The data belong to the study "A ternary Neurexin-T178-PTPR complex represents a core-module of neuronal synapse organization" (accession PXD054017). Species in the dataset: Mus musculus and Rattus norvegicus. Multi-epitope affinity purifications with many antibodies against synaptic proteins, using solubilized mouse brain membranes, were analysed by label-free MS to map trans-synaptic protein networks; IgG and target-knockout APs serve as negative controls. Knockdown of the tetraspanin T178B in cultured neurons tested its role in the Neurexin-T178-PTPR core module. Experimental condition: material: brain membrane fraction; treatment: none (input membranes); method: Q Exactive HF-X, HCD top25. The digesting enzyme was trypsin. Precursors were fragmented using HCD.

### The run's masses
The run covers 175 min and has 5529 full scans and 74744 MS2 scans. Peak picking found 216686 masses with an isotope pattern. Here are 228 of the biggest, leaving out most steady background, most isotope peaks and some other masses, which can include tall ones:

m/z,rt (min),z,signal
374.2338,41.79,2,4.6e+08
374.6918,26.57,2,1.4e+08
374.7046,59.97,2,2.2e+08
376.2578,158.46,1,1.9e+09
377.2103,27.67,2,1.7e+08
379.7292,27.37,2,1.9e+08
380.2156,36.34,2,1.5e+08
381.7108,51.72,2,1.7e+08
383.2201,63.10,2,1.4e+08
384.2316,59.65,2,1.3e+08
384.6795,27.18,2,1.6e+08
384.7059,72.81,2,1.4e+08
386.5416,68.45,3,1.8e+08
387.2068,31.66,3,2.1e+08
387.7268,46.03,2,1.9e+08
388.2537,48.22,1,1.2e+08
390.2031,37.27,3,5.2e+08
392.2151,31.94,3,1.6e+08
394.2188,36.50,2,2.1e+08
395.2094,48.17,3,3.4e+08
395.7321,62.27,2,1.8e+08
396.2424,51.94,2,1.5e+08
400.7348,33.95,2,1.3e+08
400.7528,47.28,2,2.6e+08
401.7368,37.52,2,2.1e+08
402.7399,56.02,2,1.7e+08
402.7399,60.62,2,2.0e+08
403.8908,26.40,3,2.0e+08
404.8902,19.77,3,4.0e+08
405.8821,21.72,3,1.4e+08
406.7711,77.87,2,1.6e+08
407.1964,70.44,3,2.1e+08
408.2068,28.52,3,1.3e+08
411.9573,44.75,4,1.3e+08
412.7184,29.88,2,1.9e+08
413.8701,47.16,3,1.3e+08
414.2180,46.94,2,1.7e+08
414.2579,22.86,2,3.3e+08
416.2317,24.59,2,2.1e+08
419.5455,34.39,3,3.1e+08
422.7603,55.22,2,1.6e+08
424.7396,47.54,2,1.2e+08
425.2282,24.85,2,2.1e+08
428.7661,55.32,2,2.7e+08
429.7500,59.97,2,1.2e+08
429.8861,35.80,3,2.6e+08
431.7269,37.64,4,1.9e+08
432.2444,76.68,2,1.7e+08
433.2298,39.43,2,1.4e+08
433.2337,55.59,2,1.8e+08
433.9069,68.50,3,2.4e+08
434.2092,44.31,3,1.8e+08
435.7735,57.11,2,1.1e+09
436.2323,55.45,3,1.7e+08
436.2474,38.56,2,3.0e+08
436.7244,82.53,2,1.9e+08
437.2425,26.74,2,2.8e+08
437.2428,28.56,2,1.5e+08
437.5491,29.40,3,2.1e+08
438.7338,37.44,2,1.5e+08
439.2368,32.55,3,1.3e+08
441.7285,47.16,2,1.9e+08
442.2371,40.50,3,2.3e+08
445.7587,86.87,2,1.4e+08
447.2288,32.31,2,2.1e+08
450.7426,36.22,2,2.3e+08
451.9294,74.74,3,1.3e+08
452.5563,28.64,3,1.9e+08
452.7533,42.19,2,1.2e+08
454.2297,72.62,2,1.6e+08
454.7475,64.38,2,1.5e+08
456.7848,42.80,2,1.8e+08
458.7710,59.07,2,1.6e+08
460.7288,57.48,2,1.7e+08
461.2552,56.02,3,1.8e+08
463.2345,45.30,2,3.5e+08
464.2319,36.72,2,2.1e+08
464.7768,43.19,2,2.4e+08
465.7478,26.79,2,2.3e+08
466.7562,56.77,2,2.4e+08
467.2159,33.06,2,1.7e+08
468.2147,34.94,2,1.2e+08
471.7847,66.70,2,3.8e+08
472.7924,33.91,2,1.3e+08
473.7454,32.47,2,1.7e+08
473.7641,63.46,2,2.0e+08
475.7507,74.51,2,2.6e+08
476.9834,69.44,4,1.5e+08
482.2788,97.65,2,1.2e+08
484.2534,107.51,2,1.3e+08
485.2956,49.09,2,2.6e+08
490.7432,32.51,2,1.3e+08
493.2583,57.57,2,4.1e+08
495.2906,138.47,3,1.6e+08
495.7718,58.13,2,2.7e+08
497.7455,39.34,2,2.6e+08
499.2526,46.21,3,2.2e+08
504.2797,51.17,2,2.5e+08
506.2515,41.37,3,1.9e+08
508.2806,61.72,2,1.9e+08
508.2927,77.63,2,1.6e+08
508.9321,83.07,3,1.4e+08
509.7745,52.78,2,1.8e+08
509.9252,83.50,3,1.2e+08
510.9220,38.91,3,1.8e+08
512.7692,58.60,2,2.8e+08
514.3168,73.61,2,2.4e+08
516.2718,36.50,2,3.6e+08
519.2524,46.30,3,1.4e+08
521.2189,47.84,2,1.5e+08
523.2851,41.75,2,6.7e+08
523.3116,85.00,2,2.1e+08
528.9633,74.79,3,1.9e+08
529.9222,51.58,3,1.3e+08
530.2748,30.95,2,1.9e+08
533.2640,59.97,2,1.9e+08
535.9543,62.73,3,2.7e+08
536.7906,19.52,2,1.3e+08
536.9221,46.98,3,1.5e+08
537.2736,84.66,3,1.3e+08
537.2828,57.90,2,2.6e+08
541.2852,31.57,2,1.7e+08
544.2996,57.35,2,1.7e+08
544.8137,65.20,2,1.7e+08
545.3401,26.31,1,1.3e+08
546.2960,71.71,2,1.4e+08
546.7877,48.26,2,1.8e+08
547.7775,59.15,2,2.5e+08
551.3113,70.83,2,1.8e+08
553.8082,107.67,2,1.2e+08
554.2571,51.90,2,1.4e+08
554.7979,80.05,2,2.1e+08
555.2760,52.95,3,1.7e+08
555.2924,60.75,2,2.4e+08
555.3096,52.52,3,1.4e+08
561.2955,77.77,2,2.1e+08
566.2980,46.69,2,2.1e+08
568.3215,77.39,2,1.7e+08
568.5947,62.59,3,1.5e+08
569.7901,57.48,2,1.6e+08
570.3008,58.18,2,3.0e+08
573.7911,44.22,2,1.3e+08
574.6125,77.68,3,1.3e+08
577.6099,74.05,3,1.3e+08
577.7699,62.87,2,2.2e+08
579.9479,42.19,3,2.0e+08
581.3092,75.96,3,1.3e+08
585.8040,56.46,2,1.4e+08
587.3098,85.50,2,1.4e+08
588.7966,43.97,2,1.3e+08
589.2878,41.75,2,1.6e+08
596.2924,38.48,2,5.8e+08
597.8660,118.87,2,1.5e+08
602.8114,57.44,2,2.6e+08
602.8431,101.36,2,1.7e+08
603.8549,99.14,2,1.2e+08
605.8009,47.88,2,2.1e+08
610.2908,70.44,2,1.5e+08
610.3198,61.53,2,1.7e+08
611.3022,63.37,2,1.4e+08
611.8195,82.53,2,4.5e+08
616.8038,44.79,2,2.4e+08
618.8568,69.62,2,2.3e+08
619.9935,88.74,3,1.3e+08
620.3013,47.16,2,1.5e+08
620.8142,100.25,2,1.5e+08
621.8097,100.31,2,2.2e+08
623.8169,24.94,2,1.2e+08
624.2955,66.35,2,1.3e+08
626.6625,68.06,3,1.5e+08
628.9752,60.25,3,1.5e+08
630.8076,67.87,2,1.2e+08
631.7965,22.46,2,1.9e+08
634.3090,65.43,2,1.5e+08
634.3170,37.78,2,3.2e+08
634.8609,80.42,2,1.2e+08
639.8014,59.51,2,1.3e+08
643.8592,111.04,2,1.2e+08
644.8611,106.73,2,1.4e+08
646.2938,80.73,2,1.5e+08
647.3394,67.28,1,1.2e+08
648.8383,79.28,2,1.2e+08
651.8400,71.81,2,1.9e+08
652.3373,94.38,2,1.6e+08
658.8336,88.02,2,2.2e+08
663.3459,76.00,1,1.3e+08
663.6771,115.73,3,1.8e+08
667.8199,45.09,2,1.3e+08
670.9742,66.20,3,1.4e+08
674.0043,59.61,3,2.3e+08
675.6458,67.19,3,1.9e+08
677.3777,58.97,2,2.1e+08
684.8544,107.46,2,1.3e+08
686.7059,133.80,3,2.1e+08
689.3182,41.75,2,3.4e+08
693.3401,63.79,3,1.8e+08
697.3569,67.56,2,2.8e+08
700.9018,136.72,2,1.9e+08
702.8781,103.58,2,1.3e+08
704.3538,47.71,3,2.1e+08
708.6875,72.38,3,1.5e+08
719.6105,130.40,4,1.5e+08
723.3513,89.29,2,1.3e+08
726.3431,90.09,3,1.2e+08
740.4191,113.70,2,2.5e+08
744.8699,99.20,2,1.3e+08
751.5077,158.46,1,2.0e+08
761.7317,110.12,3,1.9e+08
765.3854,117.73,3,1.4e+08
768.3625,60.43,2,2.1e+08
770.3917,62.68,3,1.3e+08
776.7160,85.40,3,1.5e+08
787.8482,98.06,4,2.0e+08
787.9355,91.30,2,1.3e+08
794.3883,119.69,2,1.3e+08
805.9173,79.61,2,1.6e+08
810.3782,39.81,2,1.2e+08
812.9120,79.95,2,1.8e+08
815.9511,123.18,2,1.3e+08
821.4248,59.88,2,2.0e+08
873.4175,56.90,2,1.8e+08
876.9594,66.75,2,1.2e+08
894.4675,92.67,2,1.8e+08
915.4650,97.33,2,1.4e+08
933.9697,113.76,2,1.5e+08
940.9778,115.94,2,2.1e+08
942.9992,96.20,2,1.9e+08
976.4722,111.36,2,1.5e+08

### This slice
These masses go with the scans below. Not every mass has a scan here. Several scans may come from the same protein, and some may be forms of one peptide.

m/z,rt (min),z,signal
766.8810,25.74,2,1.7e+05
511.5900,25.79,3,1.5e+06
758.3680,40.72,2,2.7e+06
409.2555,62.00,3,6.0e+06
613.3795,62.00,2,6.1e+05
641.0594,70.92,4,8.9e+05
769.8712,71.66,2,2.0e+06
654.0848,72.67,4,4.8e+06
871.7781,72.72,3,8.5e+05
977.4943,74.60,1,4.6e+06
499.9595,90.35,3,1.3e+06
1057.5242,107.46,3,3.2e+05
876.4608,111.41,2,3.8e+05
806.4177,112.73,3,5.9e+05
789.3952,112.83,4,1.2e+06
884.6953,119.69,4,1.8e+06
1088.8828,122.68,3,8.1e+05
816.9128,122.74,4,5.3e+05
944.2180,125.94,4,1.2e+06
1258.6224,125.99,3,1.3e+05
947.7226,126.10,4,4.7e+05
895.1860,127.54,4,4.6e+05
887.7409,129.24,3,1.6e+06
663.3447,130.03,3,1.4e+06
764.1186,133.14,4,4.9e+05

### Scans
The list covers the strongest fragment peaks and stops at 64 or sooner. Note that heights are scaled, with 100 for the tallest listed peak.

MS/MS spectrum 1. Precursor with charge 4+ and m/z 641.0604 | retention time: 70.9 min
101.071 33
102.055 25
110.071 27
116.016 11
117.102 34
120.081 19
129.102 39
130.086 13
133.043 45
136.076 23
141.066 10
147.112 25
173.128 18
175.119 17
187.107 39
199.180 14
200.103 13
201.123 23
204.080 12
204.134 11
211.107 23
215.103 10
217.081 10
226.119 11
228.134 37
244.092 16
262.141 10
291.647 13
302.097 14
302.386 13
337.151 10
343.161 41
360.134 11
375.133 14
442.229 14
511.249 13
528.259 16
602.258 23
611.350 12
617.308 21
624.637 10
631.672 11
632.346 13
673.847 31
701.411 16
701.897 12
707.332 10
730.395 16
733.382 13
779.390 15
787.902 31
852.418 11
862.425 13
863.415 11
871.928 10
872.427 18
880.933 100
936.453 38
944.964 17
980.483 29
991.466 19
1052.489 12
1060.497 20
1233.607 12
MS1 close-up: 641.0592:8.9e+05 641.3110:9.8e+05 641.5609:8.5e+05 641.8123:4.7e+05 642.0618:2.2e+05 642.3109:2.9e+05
Proposed peptide: VQDVC(cam)AQGEDILNKEETQNKDK (confident, 99%)
Protein: Spectrin alpha chain, erythrocytic 1 (Spta1, P08032)
Fragment annotation: 101.071 is Q immonium | 102.055 is E immonium | 129.102 is y1-H2O | 130.086 is y1-NH3 | 133.043 is C(cam) immonium | 147.112 is y1 | 187.107 is y3-NH3++ | 200.103 is internal AQ | 211.107 is b2-NH3 | 215.103 is internal DV | 228.134 is b2 | 244.092 is internal QD | 262.141 is y2 | 302.097 is internal GED | 343.161 is b3 | 360.134 is internal C(cam)AQ | 375.133 is internal DVC(cam) | 442.229 is b4 | 602.258 is b5 | 617.308 is y10++ | 673.847 is y11++ | 707.332 is y18+++ | 730.395 is y12++ | 733.382 is y6 | 779.390 is y13-NH3++ | 787.902 is y13++ | 852.418 is y14++ | 862.425 is y7 | 863.415 is y7 isotope | 871.928 is y15-H2O++ | 872.427 is y15-NH3++ | 880.933 is y15++ | 936.453 is y16-NH3++ | 944.964 is y16++ | 980.483 is y17++ | 991.466 is y8 | 1060.497 is y18++ | 1233.607 is y10

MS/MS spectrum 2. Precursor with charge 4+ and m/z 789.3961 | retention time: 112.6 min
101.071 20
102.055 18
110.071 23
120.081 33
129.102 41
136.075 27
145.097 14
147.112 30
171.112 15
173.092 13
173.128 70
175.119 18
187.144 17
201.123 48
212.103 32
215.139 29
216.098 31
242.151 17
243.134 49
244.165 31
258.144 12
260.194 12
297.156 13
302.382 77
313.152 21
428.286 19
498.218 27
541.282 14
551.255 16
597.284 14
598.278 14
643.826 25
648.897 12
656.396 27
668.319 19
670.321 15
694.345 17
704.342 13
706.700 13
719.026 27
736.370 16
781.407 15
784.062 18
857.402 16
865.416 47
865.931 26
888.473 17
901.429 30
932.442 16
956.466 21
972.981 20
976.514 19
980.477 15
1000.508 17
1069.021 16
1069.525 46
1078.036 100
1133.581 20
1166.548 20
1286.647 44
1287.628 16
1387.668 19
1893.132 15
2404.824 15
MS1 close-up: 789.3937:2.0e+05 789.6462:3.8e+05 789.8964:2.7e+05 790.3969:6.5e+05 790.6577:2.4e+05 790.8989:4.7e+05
Proposed peptide: SLEGEVASQVPNTLNEVTPEKLDMTNNPK (probable, 90%)
Protein: Reticulon-3 (Rtn3, Q9ES97)
Fragment annotation: 101.071 is Q immonium | 102.055 is E immonium | 129.102 is y1-H2O | 147.112 is y1 | 171.112 is internal VA | 173.128 is a2 | 187.144 is internal TL-CO | 201.123 is b2 | 212.103 is internal PN | 215.139 is internal TL | 216.098 is internal SQ | 243.134 is internal LE | 244.165 is y2 | 258.144 is internal EK | 313.152 is internal PNT | 498.218 is b5-H2O | 597.284 is b6-H2O | 643.826 is y11++ | 668.319 is b7-H2O | 694.345 is y12++ | 704.342 is y6 | 719.026 is y19+++ | 865.416 is y15++ | 865.931 is y15++ isotope | 901.429 is b9 | 932.442 is y8 | 1000.508 is b10 | 1069.021 is y19-H2O++ | 1069.525 is y19-NH3++ | 1078.036 is y19++ | 1286.647 is y11 | 1387.668 is y12

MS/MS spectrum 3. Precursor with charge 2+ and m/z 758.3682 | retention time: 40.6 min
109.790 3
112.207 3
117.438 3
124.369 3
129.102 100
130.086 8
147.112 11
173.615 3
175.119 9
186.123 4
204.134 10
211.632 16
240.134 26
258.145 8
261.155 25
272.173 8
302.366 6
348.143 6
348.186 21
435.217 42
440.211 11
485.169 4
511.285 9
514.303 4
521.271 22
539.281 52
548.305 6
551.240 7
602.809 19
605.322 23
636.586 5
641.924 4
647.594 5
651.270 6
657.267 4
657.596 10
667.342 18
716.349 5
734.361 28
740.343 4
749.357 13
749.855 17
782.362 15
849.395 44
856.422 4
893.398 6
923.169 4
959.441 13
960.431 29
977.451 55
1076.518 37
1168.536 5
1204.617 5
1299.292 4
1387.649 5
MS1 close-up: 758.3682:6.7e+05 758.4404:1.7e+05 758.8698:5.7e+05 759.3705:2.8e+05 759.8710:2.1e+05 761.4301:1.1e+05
Proposed peptide: (pyro)-QAEKVQDEGISSGGK (confident, 99%)
Protein: Reticulon-3 (Rtn3, Q9ES97)
Fragment annotation: 129.102 is y1-H2O | 130.086 is y1-NH3 | 147.112 is y1 | 186.123 is y2-H2O | 204.134 is y2 | 240.134 is internal EK-H2O | 258.145 is internal EK | 261.155 is y3 | 348.186 is y4 | 435.217 is y5 | 440.211 is b4 | 511.285 is a5 | 521.271 is b5-H2O | 539.281 is b5 | 548.305 is y6 | 602.809 is y12++ | 605.322 is y7 | 667.342 is b6 | 716.349 is y8-H2O | 734.361 is y8 | 749.357 is parent-H2O++ | 749.855 is parent-NH3++ | 782.362 is b7 | 849.395 is y9 | 893.398 is b8-H2O | 959.441 is y10-H2O | 960.431 is y10-NH3 | 977.451 is y10 | 1076.518 is y11 | 1168.536 is b11 | 1204.617 is y12 | 1387.649 is y14-NH3

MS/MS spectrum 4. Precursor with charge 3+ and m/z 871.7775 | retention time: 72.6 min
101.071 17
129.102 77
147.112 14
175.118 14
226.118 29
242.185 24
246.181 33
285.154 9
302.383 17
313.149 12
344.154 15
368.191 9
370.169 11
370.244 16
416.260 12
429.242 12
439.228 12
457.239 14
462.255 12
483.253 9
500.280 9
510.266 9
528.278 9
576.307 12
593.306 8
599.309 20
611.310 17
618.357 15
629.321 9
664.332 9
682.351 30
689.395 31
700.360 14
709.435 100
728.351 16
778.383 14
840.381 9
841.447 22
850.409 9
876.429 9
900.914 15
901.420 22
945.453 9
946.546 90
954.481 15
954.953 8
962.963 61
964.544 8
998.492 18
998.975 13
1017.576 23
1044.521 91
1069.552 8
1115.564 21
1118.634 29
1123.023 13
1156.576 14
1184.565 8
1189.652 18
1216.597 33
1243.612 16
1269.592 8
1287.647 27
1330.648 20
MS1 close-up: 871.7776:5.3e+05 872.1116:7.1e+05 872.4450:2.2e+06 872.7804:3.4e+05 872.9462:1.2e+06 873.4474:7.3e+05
Proposed peptide: LKQTFAPQSGPQSSSDILEHTDVK (confident, 99%)
Protein: Reticulon-3 (Rtn3, Q9ES97)
Fragment annotation: 101.071 is Q immonium | 129.102 is y1-H2O | 147.112 is y1 | 242.185 is b2 | 246.181 is y2 | 313.149 is internal PQS | 370.169 is internal PQSG | 370.244 is b3 | 462.255 is y4 | 599.309 is y5 | 618.357 is b5 | 689.395 is b6 | 728.351 is y6 | 778.383 is y14++ | 841.447 is y7 | 850.409 is y16++ | 962.963 is y18++ | 998.492 is y19++ | 1069.552 is y9 | 1156.576 is y10 | 1184.565 is b22++ | 1243.612 is y11 | 1330.648 is y12

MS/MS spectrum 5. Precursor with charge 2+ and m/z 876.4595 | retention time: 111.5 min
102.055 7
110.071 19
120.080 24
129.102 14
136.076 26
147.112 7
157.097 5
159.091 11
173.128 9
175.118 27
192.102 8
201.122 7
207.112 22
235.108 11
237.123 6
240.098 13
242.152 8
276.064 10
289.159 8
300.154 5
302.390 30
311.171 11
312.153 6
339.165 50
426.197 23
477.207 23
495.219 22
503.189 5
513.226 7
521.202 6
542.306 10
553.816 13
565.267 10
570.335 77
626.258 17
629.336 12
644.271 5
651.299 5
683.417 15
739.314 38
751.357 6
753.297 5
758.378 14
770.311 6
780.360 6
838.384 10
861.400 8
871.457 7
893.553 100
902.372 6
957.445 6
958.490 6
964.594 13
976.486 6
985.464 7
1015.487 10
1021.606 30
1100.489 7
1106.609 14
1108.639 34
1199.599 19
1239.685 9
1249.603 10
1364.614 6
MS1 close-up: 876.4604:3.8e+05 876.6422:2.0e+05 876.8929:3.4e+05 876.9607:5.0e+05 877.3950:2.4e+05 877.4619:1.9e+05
Proposed peptide: (pyro)-QQVSSMSGAPLLPQGLR (confident, 99%)
Protein: Microtubule-associated protein tau (Mapt, P10637)
Fragment annotation: 175.118 is y1 | 240.098 is b2 | 311.171 is a3 | 339.165 is b3 | 426.197 is b4 | 495.219 is b5-H2O | 513.226 is b5 | 570.335 is y5 | 626.258 is b6-H2O | 644.271 is b6 | 683.417 is y6 | 770.311 is b8-H2O | 893.553 is y8 | 964.594 is y9 | 1021.606 is y10 | 1108.639 is y11 | 1239.685 is y12

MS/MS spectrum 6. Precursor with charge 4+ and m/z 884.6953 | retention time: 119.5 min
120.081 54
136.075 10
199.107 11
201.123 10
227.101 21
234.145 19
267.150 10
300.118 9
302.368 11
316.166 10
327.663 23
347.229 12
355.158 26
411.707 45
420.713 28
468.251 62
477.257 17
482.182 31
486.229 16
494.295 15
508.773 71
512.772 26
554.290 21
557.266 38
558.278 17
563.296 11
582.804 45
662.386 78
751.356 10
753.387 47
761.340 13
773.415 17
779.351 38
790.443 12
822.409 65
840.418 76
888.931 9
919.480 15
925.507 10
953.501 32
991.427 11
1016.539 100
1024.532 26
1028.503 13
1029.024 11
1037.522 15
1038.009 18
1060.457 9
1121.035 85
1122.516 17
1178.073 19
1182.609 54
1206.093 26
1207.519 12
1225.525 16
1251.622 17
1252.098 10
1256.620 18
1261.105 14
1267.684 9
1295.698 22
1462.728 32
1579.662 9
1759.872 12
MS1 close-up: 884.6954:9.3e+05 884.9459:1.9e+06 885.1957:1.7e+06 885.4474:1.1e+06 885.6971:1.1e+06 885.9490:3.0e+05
Proposed peptide: DRVDAPVSLATGIPC(cam)SHPSIPDSFPEQPAFLSK (confident, 99%)
Protein: Reticulon-3 (Rtn3, Q9ES97)
Fragment annotation: 120.081 is F immonium | 199.107 is internal PE-CO | 201.123 is internal SL | 227.101 is internal PE | 234.145 is y2 | 300.118 is internal PDS | 316.166 is internal PAF | 327.663 is b6++ | 347.229 is y3 | 355.158 is internal PEQ | 411.707 is b8-H2O++ | 420.713 is b8++ | 468.251 is b9-H2O++ | 477.257 is b9++ | 482.182 is internal PC(cam)SH | 486.229 is b4 | 494.295 is y4 | 508.773 is y9++ | 512.772 is b10++ | 554.290 is b11-H2O++ | 557.266 is b5 | 558.278 is b5 isotope | 563.296 is b11++ | 582.804 is b12-H2O++ | 662.386 is y6 | 753.387 is b7 | 773.415 is y7-NH3 | 790.443 is y7 | 822.409 is b8-H2O | 840.418 is b8 | 888.931 is b17++ | 919.480 is y8 | 925.507 is a9 | 953.501 is b9 | 1016.539 is y9 | 1024.532 is b10 | 1028.503 is b20-H2O++ | 1037.522 is b20++ | 1038.009 is b20++ isotope | 1121.035 is y20++ | 1178.073 is b23-H2O++ | 1182.609 is b12 | 1206.093 is y22++ | 1252.098 is b24-NH3++ | 1256.620 is y23++ | 1267.684 is a13 | 1295.698 is b13 | 1462.728 is y13 | 1759.872 is y16

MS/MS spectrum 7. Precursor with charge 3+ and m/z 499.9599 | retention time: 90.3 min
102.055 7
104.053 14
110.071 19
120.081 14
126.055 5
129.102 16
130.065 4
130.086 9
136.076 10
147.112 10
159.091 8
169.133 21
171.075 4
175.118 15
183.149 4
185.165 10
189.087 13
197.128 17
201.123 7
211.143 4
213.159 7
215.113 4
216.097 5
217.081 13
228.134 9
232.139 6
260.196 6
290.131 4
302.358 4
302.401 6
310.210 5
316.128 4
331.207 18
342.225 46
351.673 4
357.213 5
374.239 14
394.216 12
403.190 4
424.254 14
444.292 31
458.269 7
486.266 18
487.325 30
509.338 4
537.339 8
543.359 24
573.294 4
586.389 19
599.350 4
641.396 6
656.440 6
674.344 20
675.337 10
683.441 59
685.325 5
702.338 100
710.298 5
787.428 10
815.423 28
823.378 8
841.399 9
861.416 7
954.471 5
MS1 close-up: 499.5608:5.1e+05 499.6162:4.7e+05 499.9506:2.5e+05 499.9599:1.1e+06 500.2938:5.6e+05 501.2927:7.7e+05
Proposed peptide: SELRSEIPVINLK (confident, 99%)
Protein: Reticulon-3 (Rtn3, Q9ES97)
Fragment annotation: 102.055 is E immonium | 129.102 is y1-H2O | 130.086 is y1-NH3 | 147.112 is y1 | 169.133 is internal PV-CO | 183.149 is internal IP-CO | 185.165 is internal VI-CO | 189.087 is a2 | 197.128 is internal PV | 211.143 is internal IP | 213.159 is internal VI | 217.081 is b2 | 228.134 is internal IN | 260.196 is y2 | 310.210 is internal IPV | 342.225 is y6++ | 351.673 is b6++ | 357.213 is y3-NH3 | 374.239 is y3 | 424.254 is internal PVIN | 458.269 is a4 | 486.266 is b4 | 487.325 is y4 | 537.339 is internal PVINL | 573.294 is b5 | 586.389 is y5 | 641.396 is y11++ | 674.344 is a6 | 675.337 is a6 isotope | 683.441 is y6 | 702.338 is b6 | 787.428 is a7 | 815.423 is b7

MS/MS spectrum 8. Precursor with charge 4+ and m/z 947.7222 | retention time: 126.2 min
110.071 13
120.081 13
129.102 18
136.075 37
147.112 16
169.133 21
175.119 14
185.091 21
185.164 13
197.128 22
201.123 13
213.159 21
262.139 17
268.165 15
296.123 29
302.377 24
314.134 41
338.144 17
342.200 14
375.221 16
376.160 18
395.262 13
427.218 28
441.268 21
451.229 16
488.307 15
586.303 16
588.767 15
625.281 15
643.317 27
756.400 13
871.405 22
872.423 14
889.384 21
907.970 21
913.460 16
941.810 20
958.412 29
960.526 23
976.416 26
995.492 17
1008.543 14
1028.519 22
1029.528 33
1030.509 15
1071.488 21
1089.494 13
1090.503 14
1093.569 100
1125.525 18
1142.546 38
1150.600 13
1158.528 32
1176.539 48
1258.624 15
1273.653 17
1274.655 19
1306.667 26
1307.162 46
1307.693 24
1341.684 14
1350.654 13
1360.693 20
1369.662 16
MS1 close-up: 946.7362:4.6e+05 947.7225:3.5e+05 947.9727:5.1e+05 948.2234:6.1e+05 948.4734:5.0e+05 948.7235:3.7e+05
Proposed peptide: AEHIC(pam)TYSLSPSELPVASVEKDSPESPFEVIIDK (probable, 90%)
Protein: Reticulon-3 (Rtn3, Q9ES97)
Fragment annotation: 110.071 is H immonium | 120.081 is F immonium | 129.102 is y1-H2O | 136.075 is Y immonium | 147.112 is y1 | 169.133 is internal PV-CO | 185.091 is internal SP | 185.164 is internal VI-CO | 197.128 is internal PV | 201.123 is internal SL | 213.159 is internal VI | 262.139 is y2 | 268.165 is internal PVA | 296.123 is internal PSE-H2O | 314.134 is internal PSE | 338.144 is b3 | 342.200 is internal EVI | 375.221 is y3 | 427.218 is internal PSEL | 441.268 is internal VIID | 451.229 is b4 | 488.307 is y4 | 588.767 is b10++ | 625.281 is b5 | 871.405 is b24+++ | 889.384 is b7 | 907.970 is y16-NH3++ | 958.412 is b8-H2O | 960.526 is y8 | 976.416 is b8 | 995.492 is y18++ | 1028.519 is b19++ | 1071.488 is b9-H2O | 1089.494 is b9 | 1090.503 is b9 isotope | 1093.569 is y20++ | 1158.528 is b10-H2O | 1176.539 is b10 | 1273.653 is y11 | 1274.655 is y11 isotope | 1341.684 is y25-NH3++ | 1360.693 is y12

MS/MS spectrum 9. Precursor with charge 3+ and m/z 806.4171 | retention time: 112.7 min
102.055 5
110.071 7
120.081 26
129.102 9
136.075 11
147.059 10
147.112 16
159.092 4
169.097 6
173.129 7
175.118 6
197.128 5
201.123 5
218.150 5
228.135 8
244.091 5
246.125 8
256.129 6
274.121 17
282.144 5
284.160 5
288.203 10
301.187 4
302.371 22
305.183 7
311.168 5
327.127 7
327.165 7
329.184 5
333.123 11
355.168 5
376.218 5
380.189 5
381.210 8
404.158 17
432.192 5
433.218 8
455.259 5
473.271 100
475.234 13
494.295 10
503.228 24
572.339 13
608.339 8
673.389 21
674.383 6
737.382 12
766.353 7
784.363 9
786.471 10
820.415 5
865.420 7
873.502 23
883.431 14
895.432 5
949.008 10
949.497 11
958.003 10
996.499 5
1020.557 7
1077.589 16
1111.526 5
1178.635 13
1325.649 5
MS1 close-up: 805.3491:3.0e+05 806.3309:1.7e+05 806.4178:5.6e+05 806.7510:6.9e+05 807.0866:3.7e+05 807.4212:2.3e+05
Proposed peptide: VC(pam)SAAPPSVLNETGFSLTVPASAK (likely, 75%)
Protein: Reticulon-3 (Rtn3, Q9ES97), if the peptide is right
Fragment annotation: 102.055 is E immonium | 120.081 is F immonium | 129.102 is y1-H2O | 147.112 is y1 | 169.097 is internal AP | 197.128 is internal VP | 201.123 is y2-NH3 | 218.150 is y2 | 228.135 is y5-H2O++ | 244.091 is internal NE | 246.125 is a2 | 256.129 is internal PAS | 274.121 is b2 | 282.144 is internal PPS | 284.160 is internal PSV | 305.183 is y3 | 327.165 is internal SAAP | 333.123 is internal C(pam)SA | 376.218 is y4 | 381.210 is internal PPSV | 404.158 is internal C(pam)SAA | 432.192 is b4 | 455.259 is y5-H2O | 473.271 is y5 | 475.234 is a5 | 494.295 is internal PPSVL | 503.228 is b5 | 572.339 is y6 | 608.339 is internal PPSVLN | 673.389 is y7 | 674.383 is y7 isotope | 766.353 is b8-H2O | 784.363 is b8 | 786.471 is y8 | 865.420 is b9-H2O | 873.502 is y9 | 883.431 is b9 | 949.008 is y19-H2O++ | 949.497 is y19-NH3++ | 958.003 is y19++ | 1077.589 is y11 | 1178.635 is y12

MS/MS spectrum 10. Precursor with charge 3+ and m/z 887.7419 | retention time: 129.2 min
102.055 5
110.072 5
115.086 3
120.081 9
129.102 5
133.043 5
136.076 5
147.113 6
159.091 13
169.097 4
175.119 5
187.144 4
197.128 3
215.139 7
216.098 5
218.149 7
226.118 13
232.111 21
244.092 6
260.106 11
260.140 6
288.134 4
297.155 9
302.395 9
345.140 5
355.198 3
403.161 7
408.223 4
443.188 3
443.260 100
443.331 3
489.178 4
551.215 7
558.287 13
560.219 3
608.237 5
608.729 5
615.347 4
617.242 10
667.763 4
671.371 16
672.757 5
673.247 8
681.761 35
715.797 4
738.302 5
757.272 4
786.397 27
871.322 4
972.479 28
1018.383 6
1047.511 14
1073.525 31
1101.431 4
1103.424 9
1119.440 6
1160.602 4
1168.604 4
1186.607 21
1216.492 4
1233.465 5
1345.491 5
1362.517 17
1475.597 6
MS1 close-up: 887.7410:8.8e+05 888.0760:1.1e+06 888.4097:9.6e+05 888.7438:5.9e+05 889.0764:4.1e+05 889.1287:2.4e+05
Proposed peptide: C(cam)VNDMHNFTNEILTWDLDPQAK (confident, 99%)
Protein: Reticulon-3 (Rtn3, Q9ES97)
Fragment annotation: 102.055 is E immonium | 110.072 is H immonium | 120.081 is F immonium | 129.102 is y1-H2O | 133.043 is a1 | 147.113 is y1 | 159.091 is W immonium | 187.144 is internal LT-CO | 197.128 is internal LT-H2O | 215.139 is internal LT | 216.098 is internal TN | 218.149 is y2 | 226.118 is internal PQ | 232.111 is a2 | 244.092 is internal NE | 260.106 is b2 | 260.140 is internal TW-CO | 288.134 is internal TW | 297.155 is internal PQA | 345.140 is internal TNE | 403.161 is internal TWD | 443.260 is y4 | 489.178 is b4 | 551.215 is b9-H2O++ | 558.287 is y5 | 560.219 is b9++ | 608.237 is b10-H2O++ | 608.729 is b10-NH3++ | 617.242 is b10++ | 671.371 is y6 | 672.757 is b11-H2O++ | 673.247 is b11-NH3++ | 681.761 is b11++ | 738.302 is b12++ | 757.272 is b6 | 786.397 is y7 | 871.322 is b7 | 972.479 is y8 | 1018.383 is b8 | 1073.525 is y9 | 1101.431 is b9-H2O | 1119.440 is b9 | 1168.604 is y10-H2O | 1186.607 is y10 | 1233.465 is b10 | 1345.491 is b11-NH3 | 1362.517 is b11 | 1475.597 is b12

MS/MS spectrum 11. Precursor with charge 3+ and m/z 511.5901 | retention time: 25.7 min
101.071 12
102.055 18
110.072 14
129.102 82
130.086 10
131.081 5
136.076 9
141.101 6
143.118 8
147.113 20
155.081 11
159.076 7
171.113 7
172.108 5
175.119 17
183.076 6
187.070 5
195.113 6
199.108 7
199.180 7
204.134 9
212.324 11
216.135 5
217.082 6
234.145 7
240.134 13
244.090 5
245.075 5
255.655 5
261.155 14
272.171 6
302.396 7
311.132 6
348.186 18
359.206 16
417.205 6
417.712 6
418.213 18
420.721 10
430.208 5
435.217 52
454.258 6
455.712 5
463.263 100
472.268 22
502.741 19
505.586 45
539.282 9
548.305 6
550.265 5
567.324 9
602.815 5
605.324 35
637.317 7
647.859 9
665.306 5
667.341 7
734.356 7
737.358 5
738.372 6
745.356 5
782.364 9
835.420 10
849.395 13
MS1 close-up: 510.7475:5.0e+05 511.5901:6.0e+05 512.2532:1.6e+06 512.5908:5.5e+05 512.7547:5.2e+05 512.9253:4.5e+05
Against scan 3, the neutral mass is about 17.03 Da heavier. The peaks in common include that scan's y3, y4, y5, y6, y7, y8, y9 and y12++.
Proposed peptide: QAEKVQDEGISSGGK (confident, 99%)
Protein: Reticulon-3 (Rtn3, Q9ES97)
Fragment annotation: 101.071 is a1 | 102.055 is E immonium | 129.102 is y1-H2O | 130.086 is y1-NH3 | 131.081 is y3++ | 147.113 is y1 | 172.108 is a2 | 183.076 is b2-NH3 | 204.134 is y2 | 261.155 is y3 | 311.132 is b3-H2O | 348.186 is y4 | 417.205 is y5-H2O | 435.217 is y5 | 455.712 is b8-H2O++ | 505.586 is parent-H2O+++ | 539.282 is b5-NH3 | 548.305 is y6 | 602.815 is y12++ | 605.324 is y7 | 665.306 is b13++ | 667.341 is y13++ | 734.356 is y8 | 782.364 is b7-NH3 | 849.395 is y9

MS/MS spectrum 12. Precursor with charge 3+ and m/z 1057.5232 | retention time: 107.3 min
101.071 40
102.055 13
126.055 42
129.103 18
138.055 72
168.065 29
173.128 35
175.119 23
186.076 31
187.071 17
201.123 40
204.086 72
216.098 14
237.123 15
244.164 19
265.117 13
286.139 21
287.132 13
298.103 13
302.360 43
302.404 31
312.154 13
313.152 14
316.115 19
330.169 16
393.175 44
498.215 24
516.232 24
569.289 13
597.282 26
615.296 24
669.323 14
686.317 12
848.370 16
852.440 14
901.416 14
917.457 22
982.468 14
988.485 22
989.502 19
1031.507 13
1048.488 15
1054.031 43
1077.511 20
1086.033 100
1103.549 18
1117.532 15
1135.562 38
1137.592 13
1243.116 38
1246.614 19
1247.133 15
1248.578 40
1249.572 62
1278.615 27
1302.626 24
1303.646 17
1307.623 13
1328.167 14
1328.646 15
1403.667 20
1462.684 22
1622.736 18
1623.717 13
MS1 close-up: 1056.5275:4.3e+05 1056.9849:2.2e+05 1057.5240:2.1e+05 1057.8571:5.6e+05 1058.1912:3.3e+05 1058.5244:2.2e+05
Relative to scan 2, the neutral mass is about 15.99 Da heavier. Shared peaks include that scan's b2, b9 and y2. Shifted by that mass, divided by the ion's charge: that scan's y11 to 1302.626, y12 to 1403.667, y19++ to 1086.033.
Proposed peptide: SLEGEVASQVPNTLNEVTPEKLDM(ox)TNNPK (probable, 90%)
Protein: Reticulon-3 (Rtn3, Q9ES97)
Fragment annotation: 101.071 is Q immonium | 102.055 is E immonium | 129.103 is y1-H2O | 173.128 is a2 | 201.123 is b2 | 244.164 is y2 | 286.139 is internal GEV | 287.132 is internal ASQ | 298.103 is internal EGE-H2O | 312.154 is b3-H2O | 313.152 is internal PNT | 316.115 is internal EGE | 330.169 is b3 | 498.215 is b5-H2O | 516.232 is b5 | 597.282 is b6-H2O | 615.296 is b6 | 669.323 is internal PNTLNE | 686.317 is b7 | 901.416 is b9 | 982.468 is b10-H2O | 1054.031 is y19-CH4SO++ | 1077.511 is y19-NH3++ | 1086.033 is y19++ | 1103.549 is b21-NH3++ | 1135.562 is y20++ | 1243.116 is y22++ | 1246.614 is y23-CH4SO++ | 1247.133 is y23-CH4SO++ isotope | 1278.615 is y23++ | 1302.626 is y11 | 1303.646 is y11 isotope | 1328.167 is y24++ | 1403.667 is y12
Likely co-fragmented peptide: TYQVC(cam)NVMEASQNNWLR, 2+, precursor 1056.99. Ions: 175.119 is y1 | 265.117 is b2 | 393.175 is b3 | 917.457 is y7 | 988.485 is y8 | 1117.532 is y9 | 1248.578 is y10

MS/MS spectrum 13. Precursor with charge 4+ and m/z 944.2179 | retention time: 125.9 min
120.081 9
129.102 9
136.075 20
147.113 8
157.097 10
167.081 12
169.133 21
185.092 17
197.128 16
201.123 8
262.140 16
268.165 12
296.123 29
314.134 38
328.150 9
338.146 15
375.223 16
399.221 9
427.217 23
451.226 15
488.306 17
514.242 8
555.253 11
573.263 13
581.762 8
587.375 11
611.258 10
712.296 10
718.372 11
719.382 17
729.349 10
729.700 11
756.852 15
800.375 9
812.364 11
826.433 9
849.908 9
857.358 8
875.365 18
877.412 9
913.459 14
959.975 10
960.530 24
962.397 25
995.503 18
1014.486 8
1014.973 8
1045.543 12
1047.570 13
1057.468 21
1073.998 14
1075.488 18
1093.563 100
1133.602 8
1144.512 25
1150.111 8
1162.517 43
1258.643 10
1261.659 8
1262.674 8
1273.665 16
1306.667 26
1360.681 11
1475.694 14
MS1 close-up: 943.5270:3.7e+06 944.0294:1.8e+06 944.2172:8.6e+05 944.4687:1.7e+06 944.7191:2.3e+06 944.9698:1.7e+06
Compared with scan 8, the neutral mass is about 14.02 Da lighter. Shared peaks include scan 8's y2, y3, y4, y8, y11, y12, y18++ and y20++. Shifted by that mass: scan 8's b5 to 611.258, b7 to 875.365, b8 to 962.397, b9 to 1075.488, b10 to 1162.517.
Proposed peptide: AEHIC(cam)TYSLSPSELPVASVEKDSPESPFEVIIDK (confident, 99%)
Protein: Reticulon-3 (Rtn3, Q9ES97)
Fragment annotation: 120.081 is F immonium | 129.102 is y1-H2O | 136.075 is Y immonium | 147.113 is y1 | 157.097 is internal SP-CO | 167.081 is internal SP-H2O | 169.133 is internal PV-CO | 185.092 is internal SP | 197.128 is internal PV | 201.123 is internal SL | 262.140 is y2 | 268.165 is internal PVA | 296.123 is internal PSE-H2O | 314.134 is internal PSE | 338.146 is b3 | 375.223 is y3 | 427.217 is internal PSEL | 451.226 is b4 | 488.306 is y4 | 581.762 is b10++ | 587.375 is y5 | 611.258 is b5 | 857.358 is b7-H2O | 875.365 is b7 | 959.975 is y17++ | 960.530 is y8 | 962.397 is b8 | 995.503 is y18++ | 1047.570 is y9 | 1057.468 is b9-H2O | 1075.488 is b9 | 1093.563 is y20++ | 1144.512 is b10-H2O | 1162.517 is b10 | 1273.665 is y11 | 1306.667 is y24++ | 1360.681 is y12

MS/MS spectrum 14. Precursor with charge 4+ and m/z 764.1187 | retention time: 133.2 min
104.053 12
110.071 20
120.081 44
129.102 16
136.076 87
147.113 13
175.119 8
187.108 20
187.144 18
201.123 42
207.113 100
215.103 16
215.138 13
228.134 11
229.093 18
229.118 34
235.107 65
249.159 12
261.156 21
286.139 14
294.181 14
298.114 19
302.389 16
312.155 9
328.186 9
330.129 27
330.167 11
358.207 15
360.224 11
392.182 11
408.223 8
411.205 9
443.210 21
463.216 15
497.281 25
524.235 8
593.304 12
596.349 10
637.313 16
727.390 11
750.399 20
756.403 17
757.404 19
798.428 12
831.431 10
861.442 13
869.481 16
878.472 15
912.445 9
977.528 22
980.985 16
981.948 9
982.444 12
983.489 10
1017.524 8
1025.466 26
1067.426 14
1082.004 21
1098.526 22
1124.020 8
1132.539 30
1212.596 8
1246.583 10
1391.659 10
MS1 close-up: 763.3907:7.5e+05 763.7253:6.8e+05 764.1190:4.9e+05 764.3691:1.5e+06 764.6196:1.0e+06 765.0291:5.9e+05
Proposed peptide: AYLDVDITLSSEAFHNYMNAAMVHVNK (confident, 99%)
Protein: Reticulon-3 (Rtn3, Q9ES97)
Fragment annotation: 104.053 is M immonium | 110.071 is H immonium | 120.081 is F immonium | 129.102 is y1-H2O | 136.076 is Y immonium | 147.113 is y1 | 187.108 is internal DV-CO | 187.144 is internal IT-CO | 201.123 is internal LS | 207.113 is a2 | 215.103 is internal DV | 215.138 is internal IT | 229.118 is internal LD | 235.107 is b2 | 261.156 is y2 | 312.155 is internal DIT-H2O | 328.186 is internal LDV | 330.129 is internal DVD | 330.167 is internal DIT | 360.224 is y3 | 392.182 is internal YLD | 443.210 is internal LDVD | 463.216 is b4 | 497.281 is y4 | 596.349 is y5 | 727.390 is y6 | 798.428 is y7 | 981.948 is y17++ | 982.444 is y17++ isotope | 1025.466 is y18++ | 1082.004 is y19++ | 1124.020 is y20-NH3++ | 1132.539 is y20++ | 1246.583 is y22++ | 1391.659 is y12
Likely co-fragmented peptide: ESDPSDPNKDMVVQLIDDFK, 3+, precursor 764.69. Ions: 294.181 is y2 | 524.235 is y4 | 637.313 is y5 | 750.399 is y6 | 878.472 is y7 | 977.528 is y8

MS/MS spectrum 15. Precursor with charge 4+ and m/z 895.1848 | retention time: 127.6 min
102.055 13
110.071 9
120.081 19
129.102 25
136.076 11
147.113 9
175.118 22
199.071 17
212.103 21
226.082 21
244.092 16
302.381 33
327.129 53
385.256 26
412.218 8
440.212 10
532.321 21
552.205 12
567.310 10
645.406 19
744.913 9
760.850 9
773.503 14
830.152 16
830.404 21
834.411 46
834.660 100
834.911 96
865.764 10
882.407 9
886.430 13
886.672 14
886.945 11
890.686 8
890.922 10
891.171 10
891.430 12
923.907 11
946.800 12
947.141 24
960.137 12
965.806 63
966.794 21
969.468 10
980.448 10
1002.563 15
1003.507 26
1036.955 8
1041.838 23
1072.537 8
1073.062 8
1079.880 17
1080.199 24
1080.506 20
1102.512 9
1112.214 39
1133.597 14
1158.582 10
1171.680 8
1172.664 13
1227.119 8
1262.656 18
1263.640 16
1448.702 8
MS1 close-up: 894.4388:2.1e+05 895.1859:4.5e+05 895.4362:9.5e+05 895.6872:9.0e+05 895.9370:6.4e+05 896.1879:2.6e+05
Proposed peptide: ENPNDLGGWAAHGDRESPADLLEMNDKLFPLR (confident, 99%)
Protein: Reticulon-3 (Rtn3, Q9ES97)
Fragment annotation: 102.055 is a1 | 110.071 is H immonium | 120.081 is F immonium | 175.118 is y1 | 212.103 is internal NP | 226.082 is b2-H2O | 244.092 is b2 | 327.129 is internal PND | 385.256 is y3 | 440.212 is internal PNDL | 532.321 is y4 | 552.205 is b5-H2O | 567.310 is y9++ | 645.406 is y5 | 744.913 is y12++ | 773.503 is y6 | 834.411 is y30++++ | 834.660 is y30++++ isotope | 834.911 is y30++++ 2nd isotope | 865.764 is y23+++ | 890.686 is parent-H2O++++ | 890.922 is parent-NH3++++ | 891.171 is parent-NH3++++ isotope | 891.430 is parent-NH3++++ 2nd isotope | 946.800 is y25+++ | 947.141 is y25+++ isotope | 965.806 is y26+++ | 1002.563 is y8 | 1003.507 is y27+++ | 1036.955 is b20-NH3++ | 1041.838 is y28+++ | 1072.537 is y18++ | 1079.880 is y29+++ | 1080.199 is y29+++ isotope | 1112.214 is y30+++ | 1133.597 is y9 | 1158.582 is y20++ | 1227.119 is y21++ | 1262.656 is y10 | 1263.640 is y10 isotope

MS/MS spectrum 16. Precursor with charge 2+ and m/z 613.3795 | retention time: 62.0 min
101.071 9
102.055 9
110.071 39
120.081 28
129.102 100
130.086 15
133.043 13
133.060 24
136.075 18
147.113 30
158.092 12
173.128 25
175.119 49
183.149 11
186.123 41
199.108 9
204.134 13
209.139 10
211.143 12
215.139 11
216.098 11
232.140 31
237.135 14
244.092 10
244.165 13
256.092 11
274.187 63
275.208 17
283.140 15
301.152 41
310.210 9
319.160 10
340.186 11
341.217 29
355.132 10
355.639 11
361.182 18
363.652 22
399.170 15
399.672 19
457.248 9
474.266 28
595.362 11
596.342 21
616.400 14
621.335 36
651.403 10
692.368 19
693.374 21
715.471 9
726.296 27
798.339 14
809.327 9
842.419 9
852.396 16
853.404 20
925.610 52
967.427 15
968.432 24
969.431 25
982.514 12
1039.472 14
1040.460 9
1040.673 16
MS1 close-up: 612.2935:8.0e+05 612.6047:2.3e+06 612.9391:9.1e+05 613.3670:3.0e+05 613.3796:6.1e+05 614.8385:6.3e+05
Proposed peptide: GKDPLVLLDKK (confident, 99%)
Protein: Reticulon-3 (Rtn3, Q9ES97)
Fragment annotation: 129.102 is y1-H2O | 130.086 is y1-NH3 | 147.113 is y1 | 186.123 is b2 | 275.208 is y2 | 283.140 is b3-H2O | 301.152 is b3 | 616.400 is y5 | 715.471 is y6 | 925.610 is y8
Likely co-fragmented peptide: HVC(cam)TNNAADC(cam)AFLEGR, 3+, precursor 612.27. Ions: 175.119 is y1 | 232.140 is y2 | 237.135 is b2 | 361.182 is y3 | 474.266 is y4 | 621.335 is y5 | 692.368 is y6 | 726.296 is b6 | 852.396 is y7 | 967.427 is y8

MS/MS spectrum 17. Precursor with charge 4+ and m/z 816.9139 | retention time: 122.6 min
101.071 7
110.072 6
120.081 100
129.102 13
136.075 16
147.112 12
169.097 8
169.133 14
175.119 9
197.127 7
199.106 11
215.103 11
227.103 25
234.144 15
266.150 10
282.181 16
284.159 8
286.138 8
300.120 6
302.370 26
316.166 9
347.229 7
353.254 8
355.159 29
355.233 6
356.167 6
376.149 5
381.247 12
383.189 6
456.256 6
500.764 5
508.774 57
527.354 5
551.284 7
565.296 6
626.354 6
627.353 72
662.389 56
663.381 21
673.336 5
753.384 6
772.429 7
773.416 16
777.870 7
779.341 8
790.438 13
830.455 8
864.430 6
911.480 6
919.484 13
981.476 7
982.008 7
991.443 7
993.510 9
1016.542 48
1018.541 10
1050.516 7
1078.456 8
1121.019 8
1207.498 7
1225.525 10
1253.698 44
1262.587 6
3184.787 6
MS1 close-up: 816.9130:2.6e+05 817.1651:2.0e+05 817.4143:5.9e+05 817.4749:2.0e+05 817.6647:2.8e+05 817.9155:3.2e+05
Relative to scan 6, this peptide measures about 271.13 Da lighter. Shared peaks include that scan's y2, y3, y6, y7, y8, y9, y9++ and y20++. Shifted by that mass, divided by the ion's charge: scan 6's b4 to 215.103 (b2 here), b5 to 286.138 (b3 here), b12 to 911.480 (b10 here), b17++ to 753.384 (b15++ here).
Proposed peptide: VDAPVSLATGIPC(cam)SHPSIPDSFPEQPAFLSK (probable, 90%)
Protein: Reticulon-3 (Rtn3, Q9ES97)
Fragment annotation: 101.071 is Q immonium | 110.072 is H immonium | 120.081 is F immonium | 129.102 is y1-H2O | 147.112 is y1 | 169.097 is internal AP | 169.133 is internal PV-CO | 197.127 is internal PV | 199.106 is internal PE-CO | 215.103 is b2 | 227.103 is internal PE | 234.144 is y2 | 266.150 is internal PVS-H2O | 284.159 is internal PVS | 286.138 is b3 | 300.120 is internal PDS | 316.166 is internal PAF | 347.229 is y3 | 355.159 is internal PEQ | 356.167 is internal PEQ isotope | 383.189 is b4 | 508.774 is y9++ | 551.284 is b6-H2O | 662.389 is y6 | 663.381 is y6 isotope | 753.384 is b15++ | 772.429 is y7-H2O | 773.416 is y7-NH3 | 790.438 is y7 | 911.480 is b10 | 919.484 is y8 | 1016.542 is y9 | 1121.019 is y20++

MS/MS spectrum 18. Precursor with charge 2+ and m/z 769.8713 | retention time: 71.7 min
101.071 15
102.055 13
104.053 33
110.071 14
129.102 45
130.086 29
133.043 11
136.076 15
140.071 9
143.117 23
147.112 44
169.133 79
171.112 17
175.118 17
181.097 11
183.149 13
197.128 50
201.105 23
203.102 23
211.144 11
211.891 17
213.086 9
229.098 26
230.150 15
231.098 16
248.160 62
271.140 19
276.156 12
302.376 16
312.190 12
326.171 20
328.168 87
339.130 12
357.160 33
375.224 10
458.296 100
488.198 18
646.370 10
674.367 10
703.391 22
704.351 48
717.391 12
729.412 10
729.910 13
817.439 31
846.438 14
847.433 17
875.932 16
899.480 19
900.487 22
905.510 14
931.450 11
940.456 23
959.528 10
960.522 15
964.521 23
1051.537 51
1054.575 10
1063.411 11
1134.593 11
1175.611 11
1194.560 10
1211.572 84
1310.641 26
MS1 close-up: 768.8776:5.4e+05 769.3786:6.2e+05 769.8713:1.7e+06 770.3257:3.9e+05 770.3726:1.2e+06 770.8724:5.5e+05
Proposed peptide: MPVC(cam)SFNGSTPITK (confident, 99%)
Protein: Reticulon-3 (Rtn3, Q9ES97)
Fragment annotation: 104.053 is M immonium | 129.102 is y1-H2O | 130.086 is y1-NH3 | 133.043 is C(cam) immonium | 147.112 is y1 | 169.133 is internal PV-CO | 183.149 is internal PI-CO | 197.128 is internal PV | 201.105 is a2 | 211.144 is internal PI | 229.098 is b2 | 230.150 is y2-H2O | 248.160 is y2 | 312.190 is internal TPI | 328.168 is b3 | 357.160 is internal PVC(cam) | 458.296 is y4 | 488.198 is b4 | 646.370 is y6 | 703.391 is y7 | 704.351 is y13++ | 817.439 is y8 | 1051.537 is y10 | 1211.572 is y11 | 1310.641 is y12

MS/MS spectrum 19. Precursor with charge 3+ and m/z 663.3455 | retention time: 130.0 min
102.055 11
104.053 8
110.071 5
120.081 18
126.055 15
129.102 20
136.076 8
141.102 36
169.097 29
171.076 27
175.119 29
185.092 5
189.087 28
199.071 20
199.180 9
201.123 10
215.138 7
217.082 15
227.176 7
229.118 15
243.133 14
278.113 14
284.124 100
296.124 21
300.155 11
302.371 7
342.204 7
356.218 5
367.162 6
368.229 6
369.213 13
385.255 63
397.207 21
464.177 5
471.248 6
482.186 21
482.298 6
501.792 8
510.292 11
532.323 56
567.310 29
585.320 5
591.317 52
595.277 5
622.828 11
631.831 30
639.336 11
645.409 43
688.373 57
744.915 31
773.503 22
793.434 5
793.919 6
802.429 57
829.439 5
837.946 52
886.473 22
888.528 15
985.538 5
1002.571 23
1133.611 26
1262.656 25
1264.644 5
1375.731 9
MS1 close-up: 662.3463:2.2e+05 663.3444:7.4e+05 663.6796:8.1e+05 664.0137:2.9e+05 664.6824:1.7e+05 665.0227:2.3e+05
Against scan 15, this peptide measures about 1589.70 Da lighter. The peaks in common include scan 15's y4, y5, y6, y8, y9, y9++, y10 and y12++.
Proposed peptide: ESPADLLEMNDKLFPLR (confident, 99%)
Protein: Reticulon-3 (Rtn3, Q9ES97)
Fragment annotation: 102.055 is a1 | 104.053 is M immonium | 120.081 is F immonium | 141.102 is internal PA-CO | 169.097 is internal PA | 175.119 is y1 | 185.092 is internal SP | 189.087 is a2 | 199.071 is b2-H2O | 199.180 is internal LL-CO | 201.123 is internal DL-CO | 215.138 is internal LE-CO | 217.082 is b2 | 227.176 is internal LL | 229.118 is internal DL | 243.133 is internal LE | 284.124 is internal PAD | 296.124 is b3-H2O | 300.155 is internal ADL | 342.204 is internal DLL | 356.218 is internal LLE | 367.162 is b4-H2O | 368.229 is y3-NH3 | 385.255 is y3 | 397.207 is internal PADL | 471.248 is internal DLLE | 482.186 is b5-H2O | 501.792 is y8++ | 510.292 is internal PADLL | 532.323 is y4 | 567.310 is y9++ | 591.317 is y15+++ | 595.277 is b6-H2O | 622.828 is y10-H2O++ | 631.831 is y10++ | 639.336 is internal PADLLE | 645.409 is y5 | 688.373 is y11++ | 744.915 is y12++ | 773.503 is y6 | 793.919 is y13-NH3++ | 802.429 is y13++ | 829.439 is y14-NH3++ | 837.946 is y14++ | 886.473 is y15++ | 888.528 is y7 | 985.538 is y8-NH3 | 1002.571 is y8 | 1133.611 is y9 | 1262.656 is y10 | 1375.731 is y11

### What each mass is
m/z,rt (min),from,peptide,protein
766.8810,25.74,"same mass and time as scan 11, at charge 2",QAEKVQDEGISSGGK,Rtn3
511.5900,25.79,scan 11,QAEKVQDEGISSGGK,Rtn3
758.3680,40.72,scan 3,(pyro)-QAEKVQDEGISSGGK,Rtn3
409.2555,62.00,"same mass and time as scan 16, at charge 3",GKDPLVLLDKK,Rtn3
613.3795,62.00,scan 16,GKDPLVLLDKK,Rtn3
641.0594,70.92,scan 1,VQDVC(cam)AQGEDILNKEETQNKDK,Spta1
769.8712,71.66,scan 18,MPVC(cam)SFNGSTPITK,Rtn3
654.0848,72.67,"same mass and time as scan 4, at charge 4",LKQTFAPQSGPQSSSDILEHTDVK,Rtn3
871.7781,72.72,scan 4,LKQTFAPQSGPQSSSDILEHTDVK,Rtn3
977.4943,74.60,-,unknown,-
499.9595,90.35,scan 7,SELRSEIPVINLK,Rtn3
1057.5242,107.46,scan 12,SLEGEVASQVPNTLNEVTPEKLDM(ox)TNNPK,Rtn3
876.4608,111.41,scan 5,(pyro)-QQVSSMSGAPLLPQGLR,Mapt
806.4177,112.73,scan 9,VC(pam)SAAPPSVLNETGFSLTVPASAK (uncertain),"Rtn3, if the peptide is right"
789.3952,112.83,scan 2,SLEGEVASQVPNTLNEVTPEKLDMTNNPK,Rtn3
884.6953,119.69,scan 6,DRVDAPVSLATGIPC(cam)SHPSIPDSFPEQPAFLSK,Rtn3
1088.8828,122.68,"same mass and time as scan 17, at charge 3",VDAPVSLATGIPC(cam)SHPSIPDSFPEQPAFLSK,Rtn3
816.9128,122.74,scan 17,VDAPVSLATGIPC(cam)SHPSIPDSFPEQPAFLSK,Rtn3
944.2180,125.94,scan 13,AEHIC(cam)TYSLSPSELPVASVEKDSPESPFEVIIDK,Rtn3
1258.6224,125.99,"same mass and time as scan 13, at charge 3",AEHIC(cam)TYSLSPSELPVASVEKDSPESPFEVIIDK,Rtn3
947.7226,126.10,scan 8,AEHIC(pam)TYSLSPSELPVASVEKDSPESPFEVIIDK,Rtn3
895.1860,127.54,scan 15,ENPNDLGGWAAHGDRESPADLLEMNDKLFPLR,Rtn3
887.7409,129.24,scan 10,C(cam)VNDMHNFTNEILTWDLDPQAK,Rtn3
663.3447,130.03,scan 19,ESPADLLEMNDKLFPLR,Rtn3
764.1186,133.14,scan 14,AYLDVDITLSSEAFHNYMNAAMVHVNK,Rtn3

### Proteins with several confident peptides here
- Scans 2, 3, 4, 6, 7, 8, 10, 11, 12, 13, 14, 15, 16, 17, 18 and 19: 13 peptides of Reticulon-3 (Rtn3, Q9ES97). These scans cover residues 118-128, 139-171, 208-241, 254-285, 315-336, 354-366, 373-386, 529-557, 693-731 and 846-872 of its 964 residues. Scan 9 may belong here too.